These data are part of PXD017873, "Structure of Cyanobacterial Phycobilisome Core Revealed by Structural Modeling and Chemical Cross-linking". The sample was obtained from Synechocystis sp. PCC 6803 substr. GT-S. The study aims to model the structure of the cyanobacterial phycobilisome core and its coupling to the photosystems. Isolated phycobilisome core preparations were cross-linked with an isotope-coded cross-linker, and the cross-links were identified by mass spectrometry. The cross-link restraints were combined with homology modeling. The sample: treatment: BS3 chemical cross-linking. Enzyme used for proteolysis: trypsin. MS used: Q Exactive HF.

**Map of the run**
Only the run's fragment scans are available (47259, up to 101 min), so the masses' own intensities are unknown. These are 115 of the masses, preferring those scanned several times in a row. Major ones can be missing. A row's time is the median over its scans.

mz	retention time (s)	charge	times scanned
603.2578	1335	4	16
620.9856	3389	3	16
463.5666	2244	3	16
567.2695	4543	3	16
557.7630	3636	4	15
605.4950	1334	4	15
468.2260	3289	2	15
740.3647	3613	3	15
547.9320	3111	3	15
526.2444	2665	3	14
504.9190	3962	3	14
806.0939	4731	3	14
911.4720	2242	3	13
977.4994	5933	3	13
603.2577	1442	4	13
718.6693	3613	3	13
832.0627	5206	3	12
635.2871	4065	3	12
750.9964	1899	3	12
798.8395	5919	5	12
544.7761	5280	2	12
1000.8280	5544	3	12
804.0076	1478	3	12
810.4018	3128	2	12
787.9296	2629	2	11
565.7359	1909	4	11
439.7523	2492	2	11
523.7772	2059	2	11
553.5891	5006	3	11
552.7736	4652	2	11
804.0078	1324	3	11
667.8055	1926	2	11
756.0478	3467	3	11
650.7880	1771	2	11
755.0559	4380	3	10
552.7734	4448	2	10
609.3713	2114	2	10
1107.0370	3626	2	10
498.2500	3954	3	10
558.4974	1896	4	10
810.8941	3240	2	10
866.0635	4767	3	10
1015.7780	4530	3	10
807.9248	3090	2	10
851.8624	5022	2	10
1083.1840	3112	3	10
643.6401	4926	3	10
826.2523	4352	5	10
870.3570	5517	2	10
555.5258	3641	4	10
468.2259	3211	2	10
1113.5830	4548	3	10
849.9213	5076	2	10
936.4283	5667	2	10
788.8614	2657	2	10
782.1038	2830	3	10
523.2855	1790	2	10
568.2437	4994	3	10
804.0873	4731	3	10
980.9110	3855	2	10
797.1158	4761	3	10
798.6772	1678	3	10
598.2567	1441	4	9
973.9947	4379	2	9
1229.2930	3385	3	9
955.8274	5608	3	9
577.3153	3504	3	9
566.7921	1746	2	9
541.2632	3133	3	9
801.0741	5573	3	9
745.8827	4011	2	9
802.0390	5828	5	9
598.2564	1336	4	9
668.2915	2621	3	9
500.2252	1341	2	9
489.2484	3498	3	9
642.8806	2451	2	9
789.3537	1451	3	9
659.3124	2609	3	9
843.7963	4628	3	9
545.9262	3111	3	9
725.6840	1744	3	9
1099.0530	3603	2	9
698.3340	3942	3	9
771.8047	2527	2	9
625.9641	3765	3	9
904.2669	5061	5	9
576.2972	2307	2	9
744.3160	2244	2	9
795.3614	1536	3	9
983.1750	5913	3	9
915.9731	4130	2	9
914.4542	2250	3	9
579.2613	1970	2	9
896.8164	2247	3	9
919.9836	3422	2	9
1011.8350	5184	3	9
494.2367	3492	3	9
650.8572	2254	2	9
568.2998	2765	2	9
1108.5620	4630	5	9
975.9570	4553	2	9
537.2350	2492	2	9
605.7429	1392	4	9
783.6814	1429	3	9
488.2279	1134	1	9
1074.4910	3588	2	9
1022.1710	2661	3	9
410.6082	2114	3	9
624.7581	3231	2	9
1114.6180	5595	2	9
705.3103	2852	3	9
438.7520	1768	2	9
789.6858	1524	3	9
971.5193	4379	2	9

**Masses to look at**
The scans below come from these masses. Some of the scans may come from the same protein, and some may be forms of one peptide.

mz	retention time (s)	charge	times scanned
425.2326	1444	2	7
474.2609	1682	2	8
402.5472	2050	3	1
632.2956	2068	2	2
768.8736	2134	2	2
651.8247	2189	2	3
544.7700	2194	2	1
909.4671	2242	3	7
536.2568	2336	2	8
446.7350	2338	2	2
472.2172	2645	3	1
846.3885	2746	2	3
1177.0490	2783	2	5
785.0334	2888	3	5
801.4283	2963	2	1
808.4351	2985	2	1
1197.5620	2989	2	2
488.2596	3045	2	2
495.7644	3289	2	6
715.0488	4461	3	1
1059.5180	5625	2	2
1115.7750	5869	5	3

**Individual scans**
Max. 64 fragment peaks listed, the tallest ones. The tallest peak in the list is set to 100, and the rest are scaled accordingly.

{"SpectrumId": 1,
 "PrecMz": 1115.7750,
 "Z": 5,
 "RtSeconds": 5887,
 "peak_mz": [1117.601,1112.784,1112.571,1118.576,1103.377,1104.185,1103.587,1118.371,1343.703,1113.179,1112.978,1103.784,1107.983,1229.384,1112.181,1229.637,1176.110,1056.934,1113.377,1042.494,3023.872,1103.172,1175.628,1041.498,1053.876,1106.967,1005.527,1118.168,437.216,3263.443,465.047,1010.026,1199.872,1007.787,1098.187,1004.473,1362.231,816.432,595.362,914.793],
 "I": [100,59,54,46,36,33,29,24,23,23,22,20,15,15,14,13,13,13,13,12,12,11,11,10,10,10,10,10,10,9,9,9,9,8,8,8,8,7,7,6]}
Matches: unknown

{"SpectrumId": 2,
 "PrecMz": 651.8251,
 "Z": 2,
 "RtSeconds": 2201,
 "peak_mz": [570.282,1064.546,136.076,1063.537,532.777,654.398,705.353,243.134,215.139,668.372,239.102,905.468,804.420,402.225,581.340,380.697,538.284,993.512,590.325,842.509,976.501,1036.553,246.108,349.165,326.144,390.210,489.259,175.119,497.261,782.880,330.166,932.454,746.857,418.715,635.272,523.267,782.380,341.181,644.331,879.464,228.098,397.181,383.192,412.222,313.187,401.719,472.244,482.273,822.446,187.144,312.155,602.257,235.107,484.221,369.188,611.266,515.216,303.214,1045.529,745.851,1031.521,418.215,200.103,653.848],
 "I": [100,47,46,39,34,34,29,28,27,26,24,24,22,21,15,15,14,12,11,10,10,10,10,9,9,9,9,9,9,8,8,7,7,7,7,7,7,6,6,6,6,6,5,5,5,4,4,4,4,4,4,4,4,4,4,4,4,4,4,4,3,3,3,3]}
Matches:
#1 RPDIVSPGGNAYG (prob. 99%)
From: Allophycocyanin alpha chain (apcA, Q01951)
Marked peaks: 136.076 imm(Y), 239.102 y2, 326.144 internal-PGGN, 341.181 internal-VSPG, 369.188 b3, 397.181 internal-PGGNA, 482.273 b4, 497.261 b10++, 532.777 b11++, 581.340 b5, 635.272 y7, 668.372 b6, 822.446 b8, 879.464 b9, 993.512 b10, 1036.553 a11, 1064.546 b11

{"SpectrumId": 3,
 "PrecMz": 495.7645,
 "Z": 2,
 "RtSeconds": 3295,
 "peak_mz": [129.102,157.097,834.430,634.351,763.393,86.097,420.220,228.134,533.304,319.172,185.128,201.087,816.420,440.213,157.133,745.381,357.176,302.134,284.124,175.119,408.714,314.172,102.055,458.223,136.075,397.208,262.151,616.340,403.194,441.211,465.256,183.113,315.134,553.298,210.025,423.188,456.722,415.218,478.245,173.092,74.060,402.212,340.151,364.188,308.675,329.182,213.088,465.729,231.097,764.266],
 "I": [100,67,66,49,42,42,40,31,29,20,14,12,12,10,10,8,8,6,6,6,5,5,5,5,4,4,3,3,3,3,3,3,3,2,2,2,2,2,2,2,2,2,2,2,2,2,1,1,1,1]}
Matches:
#1 [Carbamyl]-IAETLTGSR (prob. 90%)
From: Allophycocyanin alpha chain (apcA, Q01951)
Marked peaks: 74.060 imm(T), 86.097 imm(L/I), 102.055 imm(E), 129.102 a1, 157.097 b1, 173.092 internal-AE-CO, 175.119 y1, 201.087 internal-AE, 213.088 internal-ET-H2O, 228.134 b2, 231.097 internal-ET, 262.151 y2, 284.124 internal-AET-H2O, 302.134 internal-AET, 308.675 y6-H2O++, 319.172 y3, 329.182 a3, 357.176 b3, 402.212 y4-H2O, 403.194 y4-NH3, 408.714 y8-H2O++, 415.218 internal-AETL, 420.220 y4, 440.213 b4-H2O, 458.223 b4, 533.304 y5, 553.298 b5-H2O, 616.340 y6-H2O, 634.351 y6, 745.381 y7-H2O, 763.393 y7, 834.430 y8

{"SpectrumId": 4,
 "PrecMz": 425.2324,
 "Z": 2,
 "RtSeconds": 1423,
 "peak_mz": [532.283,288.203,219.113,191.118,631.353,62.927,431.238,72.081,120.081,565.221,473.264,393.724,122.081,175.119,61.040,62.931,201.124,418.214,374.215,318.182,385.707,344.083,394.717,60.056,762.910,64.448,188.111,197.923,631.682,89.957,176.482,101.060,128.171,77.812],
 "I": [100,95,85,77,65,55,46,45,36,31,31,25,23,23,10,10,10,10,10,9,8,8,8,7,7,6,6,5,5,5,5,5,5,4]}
Matches:
#1 AFVTGGAAR (prob. 99%)
From: Allophycocyanin alpha chain (apcA, Q01951)
Marked peaks: 72.081 imm(V), 120.081 imm(F), 175.119 y1, 191.118 a2, 201.124 internal-VT, 219.113 b2, 318.182 b3, 374.215 y4, 431.238 y5, 532.283 y6, 631.353 y7

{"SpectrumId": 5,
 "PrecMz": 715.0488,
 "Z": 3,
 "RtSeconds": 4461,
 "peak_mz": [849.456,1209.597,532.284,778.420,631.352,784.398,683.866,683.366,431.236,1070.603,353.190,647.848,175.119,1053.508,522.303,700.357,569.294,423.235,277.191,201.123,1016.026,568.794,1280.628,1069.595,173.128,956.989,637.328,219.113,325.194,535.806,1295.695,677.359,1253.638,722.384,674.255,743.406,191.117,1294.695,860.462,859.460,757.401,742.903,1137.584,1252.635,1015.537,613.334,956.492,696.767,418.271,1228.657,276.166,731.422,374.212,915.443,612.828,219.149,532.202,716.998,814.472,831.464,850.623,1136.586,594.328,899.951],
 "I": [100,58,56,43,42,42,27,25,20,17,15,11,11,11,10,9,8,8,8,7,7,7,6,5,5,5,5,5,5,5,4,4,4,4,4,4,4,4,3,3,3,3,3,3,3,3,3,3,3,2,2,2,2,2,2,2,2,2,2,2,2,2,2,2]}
Matches:
#1 YLSPGELDRIKAFVTGGAAR with a sodium ion in place of a proton (+21.982 Da) (unlocalised) (prob. 40%)
From: Allophycocyanin alpha chain (apcA, Q01951), if the peptide is right
Marked peaks: 173.128 internal-LS-CO, 175.119 y1, 191.117 internal-AF-CO, 201.123 internal-LS, 219.113 internal-AF, 374.212 y4, 431.236 y5, 532.284 y6, 631.352 y7, 647.848 b11++, 683.366 b12++, 683.866 b12++ iso1, 778.420 y8, 849.456 y9

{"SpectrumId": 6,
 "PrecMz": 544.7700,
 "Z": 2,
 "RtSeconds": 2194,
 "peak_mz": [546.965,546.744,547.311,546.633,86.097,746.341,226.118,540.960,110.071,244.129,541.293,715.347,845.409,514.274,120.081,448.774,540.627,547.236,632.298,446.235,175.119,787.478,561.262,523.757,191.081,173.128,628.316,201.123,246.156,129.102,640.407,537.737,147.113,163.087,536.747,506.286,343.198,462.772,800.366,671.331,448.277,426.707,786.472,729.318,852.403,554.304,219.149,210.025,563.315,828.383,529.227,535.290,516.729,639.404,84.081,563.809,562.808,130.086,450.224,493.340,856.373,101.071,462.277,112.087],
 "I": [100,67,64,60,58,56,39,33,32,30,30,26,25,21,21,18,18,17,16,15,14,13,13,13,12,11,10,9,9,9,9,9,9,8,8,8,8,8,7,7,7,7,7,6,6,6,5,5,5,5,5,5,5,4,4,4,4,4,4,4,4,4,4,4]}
Matches:
#1 [Carbamyl]-SIVNADAEAR (prob. 85%)
From: Allophycocyanin alpha chain (apcA, Q01951)
Marked peaks: 86.097 imm(L/I), 112.087 imm(R-NH3), 175.119 y1, 226.118 b2-H2O, 244.129 b2, 246.156 y2, 343.198 b3, 446.235 y4, 561.262 y5, 632.298 y6, 729.318 y7-NH3, 746.341 y7, 828.383 y8-NH3, 845.409 y8

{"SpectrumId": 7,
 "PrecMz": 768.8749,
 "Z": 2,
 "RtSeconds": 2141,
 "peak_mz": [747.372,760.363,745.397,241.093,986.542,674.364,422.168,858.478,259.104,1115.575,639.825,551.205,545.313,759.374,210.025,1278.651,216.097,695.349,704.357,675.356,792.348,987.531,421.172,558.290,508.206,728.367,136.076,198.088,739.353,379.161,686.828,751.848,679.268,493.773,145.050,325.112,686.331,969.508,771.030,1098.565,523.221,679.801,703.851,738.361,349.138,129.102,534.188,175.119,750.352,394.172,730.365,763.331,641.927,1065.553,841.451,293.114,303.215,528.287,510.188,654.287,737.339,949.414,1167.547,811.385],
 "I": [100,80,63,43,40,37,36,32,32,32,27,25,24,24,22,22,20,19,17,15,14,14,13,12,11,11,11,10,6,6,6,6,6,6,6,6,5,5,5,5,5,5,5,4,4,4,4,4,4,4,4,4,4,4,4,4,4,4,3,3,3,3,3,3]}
Matches:
#1 [Carbamyl]-SQYEQLAEQNRK (prob. 90%)
From: Keratin, type I cytoskeletal 10 (KRT10, P13645, Homo sapiens) (or a close relative), a common contaminant
Marked peaks: 129.102 y1-H2O, 136.076 imm(Y), 241.093 b2-H2O, 259.104 b2, 293.114 internal-YE, 303.215 y2, 394.172 a3, 421.172 internal-QYE, 422.168 b3, 493.773 y8++, 528.287 y4-NH3, 534.188 b4-NH3, 545.313 y4, 551.205 b4, 558.290 y9++, 639.825 y10++, 674.364 y5, 679.268 b5, 686.828 b11-H2O++, 695.349 y11-NH3++, 703.851 y11++, 728.367 y6-NH3, 745.397 y6, 760.363 parent-NH3++, 792.348 b6, 841.451 y7-NH3, 858.478 y7, 969.508 y8-NH3, 986.542 y8, 1098.565 y9-NH3, 1115.575 y9, 1278.651 y10

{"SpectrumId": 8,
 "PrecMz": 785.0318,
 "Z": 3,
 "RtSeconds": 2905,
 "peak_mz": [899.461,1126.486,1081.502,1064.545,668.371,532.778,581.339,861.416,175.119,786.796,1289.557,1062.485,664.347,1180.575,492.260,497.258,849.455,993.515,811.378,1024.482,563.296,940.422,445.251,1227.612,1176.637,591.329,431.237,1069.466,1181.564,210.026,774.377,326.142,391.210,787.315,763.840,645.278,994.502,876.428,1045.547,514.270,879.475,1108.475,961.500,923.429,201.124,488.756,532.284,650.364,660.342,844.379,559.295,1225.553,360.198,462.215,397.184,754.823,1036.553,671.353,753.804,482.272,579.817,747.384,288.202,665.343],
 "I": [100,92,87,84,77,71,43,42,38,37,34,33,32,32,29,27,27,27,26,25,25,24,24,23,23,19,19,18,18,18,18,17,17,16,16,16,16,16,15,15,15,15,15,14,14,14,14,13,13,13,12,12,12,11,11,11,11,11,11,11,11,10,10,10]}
Against scan 2, this peptide measures about 1050.44 Da heavier. Recurring here: that scan's b4, b5, b6, b9, b10, b10++, b11 and b11++. Moved by the same mass: scan 2's y2 to 1289.557 (y11 here).
Matches:
#1 RPDIVSPGGNAYGEEM[Oxidation]TATCLR (prob. 99%)
From: Allophycocyanin alpha chain (apcA, Q01951)
Marked peaks: 175.119 y1, 288.202 y2, 391.210 y3, 397.184 y7-H2O++, 431.237 b9-H2O++, 482.272 b4, 492.260 y4, 497.258 b10++, 532.778 b11++, 563.296 y5, 581.339 b5, 645.278 y11++, 650.364 b6-H2O, 664.347 y6, 668.371 b6, 747.384 y7-CH4SO, 811.378 y7, 876.428 y8-CH4SO, 879.475 b9, 940.422 y8, 993.515 b10, 1036.553 a11, 1062.485 y10-CH4SO, 1064.545 b11, 1069.466 y9, 1108.475 y10-H2O, 1126.486 y10, 1225.553 y11-CH4SO, 1227.612 b12, 1289.557 y11

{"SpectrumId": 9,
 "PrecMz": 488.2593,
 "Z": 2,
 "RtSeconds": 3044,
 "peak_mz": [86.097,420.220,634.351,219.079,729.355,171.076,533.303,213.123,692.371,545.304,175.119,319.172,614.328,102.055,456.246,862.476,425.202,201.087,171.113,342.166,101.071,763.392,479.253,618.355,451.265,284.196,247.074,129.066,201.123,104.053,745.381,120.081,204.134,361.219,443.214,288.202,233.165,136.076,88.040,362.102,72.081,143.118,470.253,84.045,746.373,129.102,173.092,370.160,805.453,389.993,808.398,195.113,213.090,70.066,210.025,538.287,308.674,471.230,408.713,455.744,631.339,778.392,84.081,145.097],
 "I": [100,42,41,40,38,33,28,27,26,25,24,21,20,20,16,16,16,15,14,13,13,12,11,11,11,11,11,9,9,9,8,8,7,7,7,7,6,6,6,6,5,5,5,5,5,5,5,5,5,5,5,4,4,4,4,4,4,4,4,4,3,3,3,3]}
Against scan 3, this peptide measures about 15.01 Da lighter. Recurring here: that scan's y1, y3, y4, y5, y6 and y7. Shifted by that mass: that scan's b2 to 213.123, b3 to 342.166, b4 to 443.214.
Matches:
#1 [Formyl]-IAETLTGSR (prob. 90%)
From: Allophycocyanin alpha chain (apcA, Q01951)
Marked peaks: 84.045 imm(E-H2O), 86.097 imm(L/I), 102.055 imm(E), 173.092 internal-AE-CO, 175.119 y1, 195.113 b2-H2O, 201.087 internal-AE, 213.123 b2, 308.674 y6-H2O++, 319.172 y3, 342.166 b3, 408.713 y8-H2O++, 420.220 y4, 425.202 b4-H2O, 443.214 b4, 479.253 parent-H2O++, 533.303 y5, 538.287 b5-H2O, 634.351 y6, 745.381 y7-H2O, 746.373 y7-NH3, 763.392 y7

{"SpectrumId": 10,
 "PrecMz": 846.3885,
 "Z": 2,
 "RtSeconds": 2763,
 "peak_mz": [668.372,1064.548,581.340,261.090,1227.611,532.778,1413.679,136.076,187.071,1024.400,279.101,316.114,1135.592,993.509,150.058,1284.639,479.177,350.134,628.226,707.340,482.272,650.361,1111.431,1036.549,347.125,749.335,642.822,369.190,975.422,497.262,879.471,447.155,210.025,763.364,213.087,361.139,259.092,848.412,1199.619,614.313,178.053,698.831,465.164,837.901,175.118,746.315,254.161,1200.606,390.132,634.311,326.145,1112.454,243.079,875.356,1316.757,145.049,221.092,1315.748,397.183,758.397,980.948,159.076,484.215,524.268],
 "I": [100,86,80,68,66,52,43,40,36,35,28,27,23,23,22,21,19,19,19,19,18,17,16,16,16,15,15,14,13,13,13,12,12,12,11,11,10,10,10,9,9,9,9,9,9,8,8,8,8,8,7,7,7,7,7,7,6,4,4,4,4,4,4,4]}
Relative to scan 2, this peptide measures about 389.13 Da heavier. Shared peaks include scan 2's b4, b5, b6, b9, b10, b10++, b11 and b11++. Moved by the same mass: that scan's y2 to 628.226 (y5 here), y7 to 1024.400 (y10 here).
Matches:
#1 RPDIVSPGGNAYGEEM (prob. 99%)
From: Allophycocyanin alpha chain (apcA, Q01951)
Marked peaks: 136.076 imm(Y), 150.058 y1, 159.076 internal-GE-CO, 187.071 internal-GE, 213.087 internal-PD, 221.092 internal-YG, 254.161 b2, 259.092 internal-EE, 261.090 y2-H2O, 279.101 y2, 316.114 internal-GEE, 326.145 internal-PGGN, 350.134 internal-YGE, 369.190 b3, 390.132 y3-H2O, 397.183 internal-PGGNA, 447.155 y4-H2O, 465.164 y4, 479.177 internal-YGEE, 482.272 b4, 497.262 b10++, 524.268 b11-NH3++, 532.778 b11++, 581.340 b5, 614.313 b12++, 628.226 y5, 634.311 b13-NH3++, 642.822 b13++, 650.361 b6-H2O, 668.372 b6, 698.831 b14-NH3++, 707.340 b14++, 879.471 b9, 993.509 b10, 1024.400 y10, 1036.549 a11, 1064.548 b11, 1111.431 y11, 1199.619 a12, 1227.611 b12, 1284.639 b13, 1413.679 b14

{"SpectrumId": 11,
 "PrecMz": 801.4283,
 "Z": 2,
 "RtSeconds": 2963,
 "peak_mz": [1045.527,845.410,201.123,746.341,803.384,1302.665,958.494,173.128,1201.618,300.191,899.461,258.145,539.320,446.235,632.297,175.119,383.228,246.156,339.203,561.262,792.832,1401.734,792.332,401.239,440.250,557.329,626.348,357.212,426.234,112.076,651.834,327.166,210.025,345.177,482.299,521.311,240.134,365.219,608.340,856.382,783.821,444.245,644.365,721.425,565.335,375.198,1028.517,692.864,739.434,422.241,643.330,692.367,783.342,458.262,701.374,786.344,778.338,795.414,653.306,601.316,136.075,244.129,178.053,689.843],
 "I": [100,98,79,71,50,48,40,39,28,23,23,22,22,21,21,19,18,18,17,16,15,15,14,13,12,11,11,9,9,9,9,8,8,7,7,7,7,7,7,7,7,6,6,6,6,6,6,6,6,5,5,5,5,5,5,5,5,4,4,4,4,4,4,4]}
Compared with scan 6, the neutral mass is about 513.32 Da heavier. Recurring here: that scan's y1, y2, y4, y5, y6, y7 and y8.
Matches:
#1 SIVTK[Formyl]SIVNADAEAR (prob. 90%)
From: Allophycocyanin alpha chain (apcA, Q01951)
Marked peaks: 173.128 a2, 175.119 y1, 201.123 b2, 240.134 internal-TK[Formyl]-H2O, 244.129 internal-K[Formyl]S, 246.156 y2, 258.145 internal-TK[Formyl], 300.191 b3, 327.166 internal-TK[Formyl]S-H2O, 339.203 internal-VTK[Formyl]-H2O, 345.177 internal-TK[Formyl]S, 357.212 internal-VTK[Formyl], 375.198 y3, 383.228 b4-H2O, 401.239 b4, 444.245 internal-VTK[Formyl]S, 446.235 y4, 458.262 internal-TK[Formyl]SI, 539.320 b5-H2O, 557.329 b5, 561.262 y5, 601.316 y11++, 626.348 b6-H2O, 632.297 y6, 644.365 b6, 651.834 y12++, 692.367 y13-H2O++, 692.864 y13-H2O++ iso1, 701.374 y13++, 739.434 b7-H2O, 746.341 y7, 845.410 y8, 958.494 y9, 1045.527 y10, 1201.618 y11, 1302.665 y12, 1401.734 y13

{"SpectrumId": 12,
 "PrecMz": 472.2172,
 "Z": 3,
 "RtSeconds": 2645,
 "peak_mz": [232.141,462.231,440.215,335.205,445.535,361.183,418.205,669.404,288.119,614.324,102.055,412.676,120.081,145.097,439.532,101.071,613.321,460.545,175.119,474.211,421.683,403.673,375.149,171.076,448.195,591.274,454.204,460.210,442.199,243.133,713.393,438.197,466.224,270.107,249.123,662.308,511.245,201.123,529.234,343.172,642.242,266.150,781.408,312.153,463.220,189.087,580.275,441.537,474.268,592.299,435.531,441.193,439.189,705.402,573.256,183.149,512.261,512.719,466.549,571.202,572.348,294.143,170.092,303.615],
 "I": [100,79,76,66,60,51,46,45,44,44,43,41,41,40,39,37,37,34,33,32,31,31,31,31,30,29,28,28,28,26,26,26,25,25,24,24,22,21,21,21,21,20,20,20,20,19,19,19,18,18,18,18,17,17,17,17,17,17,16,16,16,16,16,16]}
Matches:
#1 QSLEASLAETEGR with an aluminium ion in place of three protons (+23.958 Da) (unlocalised) (prob. 40%)
From: Keratin, type I cytoskeletal 10 (KRT10, P13645, Homo sapiens) (or a close relative), a common contaminant, if the peptide is right
Marked peaks: 101.071 a1, 102.055 imm(E), 175.119 y1, 232.141 y2, 270.107 internal-EAS-H2O, 288.119 internal-EAS, 312.153 b3-NH3, 343.172 y3-H2O, 361.183 y3, 440.215 b4-H2O, 441.193 b4-NH3, 462.231 y4, 466.549 parent-NH3+++, 511.245 b5-H2O, 591.274 y11-H2O++

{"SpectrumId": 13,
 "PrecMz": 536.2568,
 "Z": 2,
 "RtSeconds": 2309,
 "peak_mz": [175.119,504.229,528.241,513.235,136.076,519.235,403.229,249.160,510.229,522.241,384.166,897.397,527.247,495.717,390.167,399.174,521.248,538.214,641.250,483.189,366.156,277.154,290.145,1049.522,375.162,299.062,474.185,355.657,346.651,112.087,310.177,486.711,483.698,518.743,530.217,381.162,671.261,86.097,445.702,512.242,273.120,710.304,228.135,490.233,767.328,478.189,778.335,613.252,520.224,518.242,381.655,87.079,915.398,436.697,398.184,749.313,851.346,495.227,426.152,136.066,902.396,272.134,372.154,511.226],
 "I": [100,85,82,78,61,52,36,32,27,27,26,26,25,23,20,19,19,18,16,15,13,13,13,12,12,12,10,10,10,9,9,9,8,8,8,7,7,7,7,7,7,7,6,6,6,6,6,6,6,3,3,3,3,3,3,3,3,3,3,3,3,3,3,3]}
Matches:
#1 YLSPGELDR, carrying a sodium ion in place of a proton (+21.982 Da) at an undetermined site (prob. 90%)
From: Allophycocyanin alpha chain (apcA, Q01951)
Marked peaks: 86.097 imm(L/I), 112.087 imm(R-NH3), 136.076 imm(Y), 175.119 y1, 249.160 a2, 272.134 y2-H2O, 273.120 y2-NH3, 277.154 b2, 290.145 y2, 398.184 y7++, 403.229 y3, 527.247 parent-H2O++, 778.335 y7-NH3, 897.397 b8

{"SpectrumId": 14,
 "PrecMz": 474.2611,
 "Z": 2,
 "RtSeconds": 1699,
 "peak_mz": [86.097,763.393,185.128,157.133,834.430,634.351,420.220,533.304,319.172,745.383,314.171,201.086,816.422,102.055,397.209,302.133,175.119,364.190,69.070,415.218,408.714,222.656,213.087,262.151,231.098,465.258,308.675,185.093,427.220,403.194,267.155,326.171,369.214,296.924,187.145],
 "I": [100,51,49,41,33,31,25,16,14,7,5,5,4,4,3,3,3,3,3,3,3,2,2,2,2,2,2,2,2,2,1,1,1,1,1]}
Against scan 9, this peptide measures about 28.00 Da lighter. Shared peaks include that scan's y1, y3, y4, y5, y6 and y7. Moved by the same mass: scan 9's b2 to 185.128, b3 to 314.171, b4 to 415.218.
Matches:
#1 IAETLTGSR (prob. 99%)
From: Allophycocyanin alpha chain (apcA, Q01951)
Marked peaks: 86.097 imm(L/I), 102.055 imm(E), 157.133 a2, 175.119 y1, 185.128 b2, 201.086 internal-AE, 213.087 internal-ET-H2O, 231.098 internal-ET, 262.151 y2, 267.155 y5++, 302.133 internal-AET, 308.675 y6-H2O++, 314.171 b3, 319.172 y3, 397.209 b4-H2O, 403.194 y4-NH3, 408.714 y8-H2O++, 415.218 b4, 420.220 y4, 465.258 parent-H2O++, 533.304 y5, 634.351 y6, 745.383 y7-H2O, 763.393 y7, 816.422 y8-H2O, 834.430 y8

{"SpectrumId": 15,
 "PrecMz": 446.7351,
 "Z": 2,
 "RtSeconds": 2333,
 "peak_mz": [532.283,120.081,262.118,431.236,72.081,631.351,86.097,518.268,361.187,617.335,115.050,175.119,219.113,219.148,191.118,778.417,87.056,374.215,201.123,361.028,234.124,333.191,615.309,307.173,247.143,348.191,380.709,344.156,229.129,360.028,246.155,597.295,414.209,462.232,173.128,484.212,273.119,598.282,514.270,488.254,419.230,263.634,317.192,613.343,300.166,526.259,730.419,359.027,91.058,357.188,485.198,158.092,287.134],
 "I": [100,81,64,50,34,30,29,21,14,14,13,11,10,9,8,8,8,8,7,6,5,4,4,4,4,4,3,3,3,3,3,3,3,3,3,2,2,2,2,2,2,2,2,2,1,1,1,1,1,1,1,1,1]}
Compared with scan 4, this peptide measures about 43.01 Da heavier. Recurring here: that scan's y1, y4, y5, y6 and y7. Moved by the same mass: scan 4's b2 to 262.118, b3 to 361.187.
Matches:
#1 [Carbamyl]-AFVTGGAAR (prob. 90%)
From: Allophycocyanin alpha chain (apcA, Q01951)
Marked peaks: 72.081 imm(V), 87.056 a1, 115.050 b1, 120.081 imm(F), 158.092 y1-NH3, 173.128 internal-VT-CO, 175.119 y1, 201.123 internal-VT, 219.148 internal-FV-CO, 229.129 y2-NH3, 234.124 a2, 246.155 y2, 247.143 internal-FV, 262.118 b2, 287.134 internal-TGGA, 300.166 y3-NH3, 307.173 y7-H2O++, 317.192 y3, 333.191 a3, 348.191 internal-FVT, 357.188 y4-NH3, 361.187 b3, 374.215 y4, 380.709 y8-H2O++, 414.209 y5-NH3, 431.236 y5, 462.232 b4, 514.270 y6-H2O, 532.283 y6, 613.343 y7-H2O, 631.351 y7, 778.417 y8

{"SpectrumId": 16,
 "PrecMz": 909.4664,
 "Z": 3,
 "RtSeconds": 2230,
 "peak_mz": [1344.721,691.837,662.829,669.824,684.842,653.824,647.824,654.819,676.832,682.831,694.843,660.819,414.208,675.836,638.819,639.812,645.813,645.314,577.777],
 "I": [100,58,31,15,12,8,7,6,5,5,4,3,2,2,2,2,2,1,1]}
Matches: no confident match

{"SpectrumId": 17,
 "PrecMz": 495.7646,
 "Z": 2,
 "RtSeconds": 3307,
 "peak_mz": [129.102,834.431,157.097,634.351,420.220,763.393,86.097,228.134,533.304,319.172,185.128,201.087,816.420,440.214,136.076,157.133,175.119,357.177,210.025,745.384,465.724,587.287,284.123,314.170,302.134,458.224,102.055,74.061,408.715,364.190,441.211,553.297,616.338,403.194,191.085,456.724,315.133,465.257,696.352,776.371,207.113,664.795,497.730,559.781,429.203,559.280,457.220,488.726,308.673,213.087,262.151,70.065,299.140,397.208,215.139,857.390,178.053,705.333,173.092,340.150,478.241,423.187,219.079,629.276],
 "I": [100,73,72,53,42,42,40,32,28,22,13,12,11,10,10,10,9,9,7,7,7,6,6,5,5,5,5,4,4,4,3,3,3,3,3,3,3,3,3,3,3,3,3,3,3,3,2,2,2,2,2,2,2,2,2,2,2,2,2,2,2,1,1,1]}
The same precursor as scan 3 and at about the same time. The peaks in common include scan 3's y1, y2, y3, y4, y5, y6, y7 and y8.
Matches:
#1 [Carbamyl]-IAETLTGSR (prob. 90%)
From: Allophycocyanin alpha chain (apcA, Q01951)
Marked peaks: 74.061 imm(T), 86.097 imm(L/I), 102.055 imm(E), 129.102 a1, 157.097 b1, 173.092 internal-AE-CO, 175.119 y1, 201.087 internal-AE, 215.139 internal-TL, 228.134 b2, 262.151 y2, 284.123 internal-AET-H2O, 302.134 internal-AET, 308.673 y6-H2O++, 319.172 y3, 357.177 b3, 403.194 y4-NH3, 408.715 y8-H2O++, 420.220 y4, 440.214 b4-H2O, 458.224 b4, 533.304 y5, 553.297 b5-H2O, 616.338 y6-H2O, 634.351 y6, 745.384 y7-H2O, 763.393 y7, 834.431 y8

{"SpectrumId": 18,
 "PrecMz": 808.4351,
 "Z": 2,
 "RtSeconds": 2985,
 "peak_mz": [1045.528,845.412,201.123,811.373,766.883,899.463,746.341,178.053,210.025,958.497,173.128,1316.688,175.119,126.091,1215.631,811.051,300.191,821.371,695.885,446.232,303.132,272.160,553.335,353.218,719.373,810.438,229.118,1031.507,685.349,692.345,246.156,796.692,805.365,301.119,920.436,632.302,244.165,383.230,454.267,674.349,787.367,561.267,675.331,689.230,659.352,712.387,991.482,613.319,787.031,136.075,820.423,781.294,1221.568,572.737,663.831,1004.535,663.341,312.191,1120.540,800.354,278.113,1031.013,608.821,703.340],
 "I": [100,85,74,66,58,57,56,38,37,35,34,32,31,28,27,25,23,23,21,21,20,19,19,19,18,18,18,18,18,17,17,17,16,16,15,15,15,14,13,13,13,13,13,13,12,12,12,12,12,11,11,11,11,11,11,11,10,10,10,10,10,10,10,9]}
Relative to scan 11, this peptide measures about 14.01 Da heavier. The peaks in common include that scan's y2, y4, y5, y6, y7, y8, y9 and y10. Shifted by that mass: scan 11's y11 to 1215.631, y12 to 1316.688.
Matches:
#1 SIVTK[Acetyl]SIVNADAEAR (prob. 99%)
From: Allophycocyanin alpha chain (apcA, Q01951)
Marked peaks: 126.091 imm(K(ac)-NH3), 173.128 a2, 175.119 y1, 201.123 b2, 244.165 internal-TK[Acetyl]-CO, 246.156 y2, 272.160 internal-TK[Acetyl], 300.191 b3, 383.230 b4-H2O, 446.232 y4, 553.335 b5-H2O, 561.267 y5, 632.302 y6, 746.341 y7, 845.412 y8, 958.497 y9, 1045.528 y10, 1215.631 y11, 1316.688 y12

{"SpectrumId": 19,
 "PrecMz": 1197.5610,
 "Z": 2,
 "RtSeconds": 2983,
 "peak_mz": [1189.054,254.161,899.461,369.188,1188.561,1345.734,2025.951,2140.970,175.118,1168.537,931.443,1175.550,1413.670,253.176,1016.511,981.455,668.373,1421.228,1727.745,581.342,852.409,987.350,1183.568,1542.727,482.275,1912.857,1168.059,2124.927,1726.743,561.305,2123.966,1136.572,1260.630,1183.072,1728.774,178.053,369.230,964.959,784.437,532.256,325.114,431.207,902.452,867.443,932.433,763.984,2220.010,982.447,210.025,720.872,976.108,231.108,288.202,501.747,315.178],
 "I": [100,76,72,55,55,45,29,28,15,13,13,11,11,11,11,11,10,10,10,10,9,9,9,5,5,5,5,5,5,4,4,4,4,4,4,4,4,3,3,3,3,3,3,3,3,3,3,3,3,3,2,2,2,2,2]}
Compared with scan 8, the neutral mass is about 41.03 Da heavier. The peaks in common include scan 8's b4, b5, b6, y1 and y2. Moved by the same mass: scan 8's y7 to 852.409, y8 to 981.455.
Matches:
#1 RPDIVSPGGNAYGEEMTATC[Carbamidomethyl]LR (prob. 90%)
From: Allophycocyanin alpha chain (apcA, Q01951)
Marked peaks: 175.118 y1, 254.161 b2, 288.202 y2, 369.188 b3, 431.207 y3-NH3, 482.275 b4, 532.256 y4-NH3, 581.342 b5, 668.373 b6, 852.409 y7, 964.959 b19-H2O++, 981.455 y8, 1188.561 parent-H2O++, 1189.054 parent-NH3++, 1413.670 b14, 1542.727 b15, 1726.743 y16, 1912.857 y18, 2025.951 y19, 2123.966 y20-NH3, 2140.970 y20, 2220.010 b21

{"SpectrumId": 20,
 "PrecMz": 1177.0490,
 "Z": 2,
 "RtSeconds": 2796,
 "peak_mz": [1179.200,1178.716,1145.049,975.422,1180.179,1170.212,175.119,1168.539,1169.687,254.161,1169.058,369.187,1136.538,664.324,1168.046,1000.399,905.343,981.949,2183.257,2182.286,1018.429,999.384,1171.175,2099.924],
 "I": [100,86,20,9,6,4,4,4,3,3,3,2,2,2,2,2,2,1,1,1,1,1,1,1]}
Matches:
#1 RPDIVSPGGNAYGEEM[Oxidation]TATCLR (prob. 35%)
#2 RPDIVSP[Oxidation]GGNAYGEEMTATCLR (prob. 20%)
From: Allophycocyanin alpha chain (apcA, Q01951), if the peptide is right
Marked peaks for the first candidate: 175.119 y1, 254.161 b2, 369.187 b3, 981.949 b19++, 1145.049 parent-CH4SO++, 1168.046 parent-H2O++, 1168.539 parent-NH3++, 2099.924 y20

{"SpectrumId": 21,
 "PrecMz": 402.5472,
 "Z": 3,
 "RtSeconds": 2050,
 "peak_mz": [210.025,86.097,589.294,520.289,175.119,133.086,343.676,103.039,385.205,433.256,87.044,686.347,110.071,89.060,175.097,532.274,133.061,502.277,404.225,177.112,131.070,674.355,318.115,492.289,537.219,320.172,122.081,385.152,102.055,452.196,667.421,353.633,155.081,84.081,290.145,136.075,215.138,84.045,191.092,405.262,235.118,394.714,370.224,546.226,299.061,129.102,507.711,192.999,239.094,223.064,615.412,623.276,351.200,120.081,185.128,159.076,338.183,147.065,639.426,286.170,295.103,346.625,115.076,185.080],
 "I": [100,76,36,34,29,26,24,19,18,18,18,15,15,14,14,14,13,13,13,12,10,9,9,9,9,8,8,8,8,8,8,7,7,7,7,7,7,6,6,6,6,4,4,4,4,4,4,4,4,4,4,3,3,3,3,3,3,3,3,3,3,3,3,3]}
Matches:
#1 RYLSPGELDR (prob. 99%)
From: Allophycocyanin alpha chain (apcA, Q01951)
Marked peaks: 84.045 imm(E-H2O), 86.097 imm(L/I), 102.055 imm(E), 136.075 imm(Y), 175.119 y1, 290.145 y2, 320.172 b2, 343.676 y6++, 405.262 a3, 433.256 b3, 492.289 a4, 502.277 b4-H2O, 520.289 b4, 532.274 y4, 589.294 y5, 674.355 b6, 686.347 y6

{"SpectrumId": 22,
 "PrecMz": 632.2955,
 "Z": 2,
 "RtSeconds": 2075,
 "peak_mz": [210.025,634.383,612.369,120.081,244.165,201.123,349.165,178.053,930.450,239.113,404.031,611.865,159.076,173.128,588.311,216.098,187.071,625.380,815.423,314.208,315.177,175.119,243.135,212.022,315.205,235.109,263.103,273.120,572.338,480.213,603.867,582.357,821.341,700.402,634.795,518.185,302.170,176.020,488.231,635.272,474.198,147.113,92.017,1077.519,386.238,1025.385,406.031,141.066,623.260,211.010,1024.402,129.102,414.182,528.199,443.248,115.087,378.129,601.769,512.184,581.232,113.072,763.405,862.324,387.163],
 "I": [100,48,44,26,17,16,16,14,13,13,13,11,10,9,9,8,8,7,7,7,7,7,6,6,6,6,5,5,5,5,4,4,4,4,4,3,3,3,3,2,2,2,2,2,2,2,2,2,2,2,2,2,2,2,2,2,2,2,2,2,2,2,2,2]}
Matches:
#1 SLLEGEGSSGGGGR[Deamidated] (prob. 40%)
From: Keratin, type I cytoskeletal 10 (KRT10, P13645, Homo sapiens) (or a close relative), a common contaminant, if the peptide is right
Marked peaks: 159.076 y1-NH3, 173.128 a2, 201.123 b2, 216.098 y2-NH3, 273.120 y3-NH3, 314.208 b3, 387.163 y5-NH3, 443.248 b4, 474.198 y6-NH3, 635.272 y8, 821.341 y10

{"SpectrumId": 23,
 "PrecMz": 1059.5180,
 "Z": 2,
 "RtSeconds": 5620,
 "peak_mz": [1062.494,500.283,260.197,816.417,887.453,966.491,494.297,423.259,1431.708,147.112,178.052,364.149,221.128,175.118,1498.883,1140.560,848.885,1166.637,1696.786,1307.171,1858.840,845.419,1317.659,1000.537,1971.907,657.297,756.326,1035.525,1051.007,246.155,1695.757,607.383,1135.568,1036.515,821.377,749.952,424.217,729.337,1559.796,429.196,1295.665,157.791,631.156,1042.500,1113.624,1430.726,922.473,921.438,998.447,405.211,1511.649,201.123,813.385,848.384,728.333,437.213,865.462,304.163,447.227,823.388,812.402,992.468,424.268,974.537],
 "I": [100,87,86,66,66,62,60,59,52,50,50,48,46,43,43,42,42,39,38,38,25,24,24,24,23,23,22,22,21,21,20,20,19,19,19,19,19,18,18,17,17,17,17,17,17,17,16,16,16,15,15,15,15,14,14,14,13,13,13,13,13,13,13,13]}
Matches:
#1 ADLEMQIESLTEELAYLK with a sodium ion in place of a proton (+21.982 Da) (unlocalised) (prob. 90%)
From: Keratin, type I cytoskeletal 10 (KRT10, P13645, Homo sapiens) (or a close relative), a common contaminant
Marked peaks: 147.112 y1, 260.197 y2, 423.259 y3, 429.196 b4, 494.297 y4, 607.383 y5, 845.419 y14++, 865.462 y7, 966.491 y16++, 1051.007 parent-NH3++, 1166.637 y10, 1317.659 y11, 1430.726 y12, 1511.649 b13, 1695.757 b15, 1858.840 b16, 1971.907 b17

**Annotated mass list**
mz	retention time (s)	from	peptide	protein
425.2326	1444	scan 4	AFVTGGAAR	apcA
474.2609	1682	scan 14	IAETLTGSR	apcA
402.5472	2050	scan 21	RYLSPGELDR	apcA
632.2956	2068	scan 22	SLLEGEGSSGGGGR[Deamidated] (only a guess)	KRT10 of Homo sapiens (or a close relative), a contaminant, if the peptide is right
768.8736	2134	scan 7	[Carbamyl]-SQYEQLAEQNRK	KRT10 of Homo sapiens (or a close relative), a contaminant
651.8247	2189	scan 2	RPDIVSPGGNAYG	apcA
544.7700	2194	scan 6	[Carbamyl]-SIVNADAEAR	apcA
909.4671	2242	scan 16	no label	-
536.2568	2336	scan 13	YLSPGELDR and a sodium ion in place of a proton (+21.982 Da), position not fixed by the fragments	apcA
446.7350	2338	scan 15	[Carbamyl]-AFVTGGAAR	apcA
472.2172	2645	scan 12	QSLEASLAETEGR with an aluminium ion in place of three protons (+23.958 Da) (unlocalised) (only a guess)	KRT10 of Homo sapiens (or a close relative), a contaminant, if the peptide is right
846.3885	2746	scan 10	RPDIVSPGGNAYGEEM	apcA
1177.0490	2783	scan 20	RPDIVSPGGNAYGEEM[Oxidation]TATCLR (only a guess)	apcA, if the peptide is right
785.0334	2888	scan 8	RPDIVSPGGNAYGEEM[Oxidation]TATCLR	apcA
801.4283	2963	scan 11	SIVTK[Formyl]SIVNADAEAR	apcA
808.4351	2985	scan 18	SIVTK[Acetyl]SIVNADAEAR	apcA
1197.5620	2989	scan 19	RPDIVSPGGNAYGEEMTATC[Carbamidomethyl]LR	apcA
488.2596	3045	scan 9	[Formyl]-IAETLTGSR	apcA
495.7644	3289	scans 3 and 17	[Carbamyl]-IAETLTGSR	apcA
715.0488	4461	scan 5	YLSPGELDRIKAFVTGGAAR + a sodium ion in place of a proton (+21.982 Da) (site open) (only a guess)	apcA, if the peptide is right
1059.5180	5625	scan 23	ADLEMQIESLTEELAYLK plus a sodium ion in place of a proton (+21.982 Da), site not determined	KRT10 of Homo sapiens (or a close relative), a contaminant
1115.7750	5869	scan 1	no label	-

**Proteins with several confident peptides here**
- Scans 2, 3, 4, 6, 8, 9, 10, 11, 13, 14, 15, 17, 18, 19 and 21: 9 peptides of Allophycocyanin alpha chain (apcA, Q01951). These scans cover residues 2-25, 28-36, 39-47 and 62-83 of its 161 residues. Scans 5 and 20 may belong here too.
- Scans 7 and 23: 2 peptides of Keratin, type I cytoskeletal 10 (KRT10, P13645, Homo sapiens), a common contaminant. These scans cover residues 267-284 and 323-334 of its 584 residues. Scans 12 and 22 may belong here too.